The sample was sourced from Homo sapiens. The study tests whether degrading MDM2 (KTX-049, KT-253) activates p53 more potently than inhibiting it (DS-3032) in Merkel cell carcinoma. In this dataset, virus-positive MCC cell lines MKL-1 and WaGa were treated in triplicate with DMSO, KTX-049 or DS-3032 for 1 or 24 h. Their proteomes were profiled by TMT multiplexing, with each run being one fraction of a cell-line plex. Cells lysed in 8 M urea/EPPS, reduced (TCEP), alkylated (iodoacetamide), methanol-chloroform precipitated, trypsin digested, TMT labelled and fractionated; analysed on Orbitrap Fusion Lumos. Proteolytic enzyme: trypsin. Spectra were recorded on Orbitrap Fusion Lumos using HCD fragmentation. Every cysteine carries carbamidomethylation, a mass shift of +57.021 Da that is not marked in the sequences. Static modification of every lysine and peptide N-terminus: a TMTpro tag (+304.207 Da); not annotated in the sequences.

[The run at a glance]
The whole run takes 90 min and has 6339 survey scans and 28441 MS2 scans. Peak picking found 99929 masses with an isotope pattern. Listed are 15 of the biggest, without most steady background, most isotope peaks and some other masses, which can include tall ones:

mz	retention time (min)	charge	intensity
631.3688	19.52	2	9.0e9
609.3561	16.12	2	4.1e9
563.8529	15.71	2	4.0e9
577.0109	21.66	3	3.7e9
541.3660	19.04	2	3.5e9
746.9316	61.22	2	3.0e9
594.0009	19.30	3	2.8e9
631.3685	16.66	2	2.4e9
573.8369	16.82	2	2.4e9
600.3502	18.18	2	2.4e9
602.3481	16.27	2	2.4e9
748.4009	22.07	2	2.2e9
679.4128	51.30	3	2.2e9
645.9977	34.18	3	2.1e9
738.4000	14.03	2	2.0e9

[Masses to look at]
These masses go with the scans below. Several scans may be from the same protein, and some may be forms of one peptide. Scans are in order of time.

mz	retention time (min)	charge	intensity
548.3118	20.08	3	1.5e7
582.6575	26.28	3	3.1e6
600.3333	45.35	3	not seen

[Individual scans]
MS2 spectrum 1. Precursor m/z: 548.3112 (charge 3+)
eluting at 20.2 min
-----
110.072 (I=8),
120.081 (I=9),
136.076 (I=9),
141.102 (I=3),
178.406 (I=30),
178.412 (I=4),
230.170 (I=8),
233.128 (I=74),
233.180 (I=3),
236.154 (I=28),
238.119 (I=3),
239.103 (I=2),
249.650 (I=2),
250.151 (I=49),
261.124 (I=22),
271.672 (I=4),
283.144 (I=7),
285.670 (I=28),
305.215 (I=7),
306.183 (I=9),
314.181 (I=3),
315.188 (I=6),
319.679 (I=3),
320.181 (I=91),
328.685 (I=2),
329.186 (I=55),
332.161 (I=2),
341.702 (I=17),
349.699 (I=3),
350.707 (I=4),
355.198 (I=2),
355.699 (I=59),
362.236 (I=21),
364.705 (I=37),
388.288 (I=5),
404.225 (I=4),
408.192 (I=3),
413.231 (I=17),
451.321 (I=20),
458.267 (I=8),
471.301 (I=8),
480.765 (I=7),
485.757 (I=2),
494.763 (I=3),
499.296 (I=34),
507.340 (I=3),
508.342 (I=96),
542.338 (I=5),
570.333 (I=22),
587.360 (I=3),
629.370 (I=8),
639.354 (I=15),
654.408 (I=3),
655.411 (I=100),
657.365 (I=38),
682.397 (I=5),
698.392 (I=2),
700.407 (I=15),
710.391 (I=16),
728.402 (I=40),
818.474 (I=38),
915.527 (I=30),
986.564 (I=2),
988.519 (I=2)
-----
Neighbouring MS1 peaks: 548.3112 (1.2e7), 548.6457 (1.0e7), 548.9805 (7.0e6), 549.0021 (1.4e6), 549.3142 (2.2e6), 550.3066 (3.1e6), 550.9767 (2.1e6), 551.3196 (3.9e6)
Matched peaks: 451.321 (y1 +K); 508.342 (y2 +G); 655.411 (y3 +F); 818.474 (y4 +Y); 915.527 (y5 +P); 458.267 (y5^2); 986.564 (y6 +A); 362.236 (b1 +G); 499.296 (b2 +H); 250.151 (b2^2); 570.333 (b3 +A); 285.670 (b3^2); 657.365 (b4 +S); 329.186 (b4^2); 728.402 (b5 +A); 364.705 (b5^2); 413.231 (b6^2 +P); 988.519 (b7 +Y); 494.763 (b7^2); 639.354 (b4-H2O); 320.181 (b4-H2O^2); 710.391 (b5-H2O); 355.699 (b5-H2O^2); 404.225 (b6-H2O^2); 485.757 (b7-H2O^2); 471.301 (a2); 542.338 (a3); 629.370 (a4); 700.407 (a5); 233.128 (internal PY-CO); 261.124 (internal PY); 332.161 (internal APY); 408.192 (internal PYF); 110.072 (immonium H); 120.081 (immonium F); 136.076 (immonium Y); 305.215 (tag ion)
First choice: GHASAPYFGK - very high

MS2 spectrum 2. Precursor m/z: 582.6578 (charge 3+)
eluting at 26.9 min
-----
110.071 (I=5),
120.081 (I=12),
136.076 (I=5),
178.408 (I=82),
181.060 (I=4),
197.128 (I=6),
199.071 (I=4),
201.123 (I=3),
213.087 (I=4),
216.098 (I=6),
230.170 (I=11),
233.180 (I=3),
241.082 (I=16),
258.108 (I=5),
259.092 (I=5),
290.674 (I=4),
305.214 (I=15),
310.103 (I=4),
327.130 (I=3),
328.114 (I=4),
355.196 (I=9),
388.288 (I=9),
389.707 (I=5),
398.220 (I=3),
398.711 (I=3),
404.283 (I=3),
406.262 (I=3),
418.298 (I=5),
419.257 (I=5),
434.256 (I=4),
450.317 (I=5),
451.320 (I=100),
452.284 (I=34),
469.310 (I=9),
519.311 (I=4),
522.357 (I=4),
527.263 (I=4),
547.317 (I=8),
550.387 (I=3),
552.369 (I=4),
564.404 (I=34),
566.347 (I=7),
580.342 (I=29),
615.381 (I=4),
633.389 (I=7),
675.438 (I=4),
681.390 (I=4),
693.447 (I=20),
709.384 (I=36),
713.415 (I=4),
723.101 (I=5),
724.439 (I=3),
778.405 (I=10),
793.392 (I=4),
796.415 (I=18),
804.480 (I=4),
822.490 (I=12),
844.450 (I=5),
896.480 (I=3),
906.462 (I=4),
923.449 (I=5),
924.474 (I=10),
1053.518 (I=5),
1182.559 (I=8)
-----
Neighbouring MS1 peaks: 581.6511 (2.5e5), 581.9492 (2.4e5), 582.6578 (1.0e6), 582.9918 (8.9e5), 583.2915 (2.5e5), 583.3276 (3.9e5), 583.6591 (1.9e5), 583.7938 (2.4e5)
Matched peaks: 451.320 (y1 +K); 564.404 (y2 +I); 693.447 (y3 +E); 822.490 (y4 +E); 452.284 (b1 +F); 580.342 (b2 +Q); 709.384 (b3 +E); 796.415 (b4 +S); 924.474 (b5 +Q); 1053.518 (b6 +E); 1182.559 (b7 +E); 675.438 (y3-H2O); 804.480 (y4-H2O); 778.405 (b4-H2O); 906.462 (b5-H2O); 681.390 (a3); 896.480 (a5); 216.098 (internal SQ); 241.082 (internal EE-H2O); 258.108 (internal QE); 259.092 (internal EE); 120.081 (immonium F); 305.214 (tag ion)
First choice: FQESQEEIK - very high

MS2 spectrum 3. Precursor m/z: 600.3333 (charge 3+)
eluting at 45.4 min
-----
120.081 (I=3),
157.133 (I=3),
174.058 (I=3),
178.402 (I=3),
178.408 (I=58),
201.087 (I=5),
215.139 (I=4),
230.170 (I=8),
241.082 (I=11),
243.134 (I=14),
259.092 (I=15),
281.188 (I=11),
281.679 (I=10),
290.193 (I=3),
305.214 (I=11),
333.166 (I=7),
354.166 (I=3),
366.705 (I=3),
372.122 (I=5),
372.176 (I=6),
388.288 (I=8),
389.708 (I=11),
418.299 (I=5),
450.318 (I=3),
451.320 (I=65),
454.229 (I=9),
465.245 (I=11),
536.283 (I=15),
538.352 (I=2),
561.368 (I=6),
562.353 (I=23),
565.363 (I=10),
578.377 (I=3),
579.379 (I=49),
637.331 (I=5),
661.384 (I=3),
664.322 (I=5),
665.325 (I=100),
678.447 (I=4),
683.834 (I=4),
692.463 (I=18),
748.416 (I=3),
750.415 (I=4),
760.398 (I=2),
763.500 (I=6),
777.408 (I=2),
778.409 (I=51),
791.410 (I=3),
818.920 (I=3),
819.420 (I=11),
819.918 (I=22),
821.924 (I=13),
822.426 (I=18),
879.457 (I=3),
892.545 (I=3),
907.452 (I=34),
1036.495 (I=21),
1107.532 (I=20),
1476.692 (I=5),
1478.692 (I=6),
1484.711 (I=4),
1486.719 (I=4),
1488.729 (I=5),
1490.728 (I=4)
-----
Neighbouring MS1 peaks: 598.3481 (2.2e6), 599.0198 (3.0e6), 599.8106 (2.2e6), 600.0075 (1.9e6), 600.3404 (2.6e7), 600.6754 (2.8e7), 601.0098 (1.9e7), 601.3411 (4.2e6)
Matched peaks: 451.320 (y1 +K); 579.379 (y2 +Q); 290.193 (y2^2); 692.463 (y3 +L); 763.500 (y4 +A); 892.545 (y5 +E); 465.245 (b1 +C); 536.283 (b2 +A); 665.325 (b3 +E); 778.409 (b4 +L); 907.452 (b5 +E); 1036.495 (b6 +E); 1107.532 (b7 +A); 561.368 (y2-H2O); 562.353 (y2-NH3); 281.679 (y2-NH3^2); 760.398 (b4-H2O); 637.331 (a3); 750.415 (a4); 879.457 (a5); 201.087 (internal AE); 215.139 (internal EL-CO); 241.082 (internal EE-H2O); 243.134 (internal EL); 259.092 (internal EE); 354.166 (internal ELE-H2O); 372.176 (internal ELE); 305.214 (tag ion)
First choice: CAELEEALQK - very high

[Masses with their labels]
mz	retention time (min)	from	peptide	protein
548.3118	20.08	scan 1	GHASAPYFGK	NDUFAF2
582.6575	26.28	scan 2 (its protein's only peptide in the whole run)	FQESQEEIK	CENPE (rests on one peptide)
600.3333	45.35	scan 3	CAELEEALQK	CIT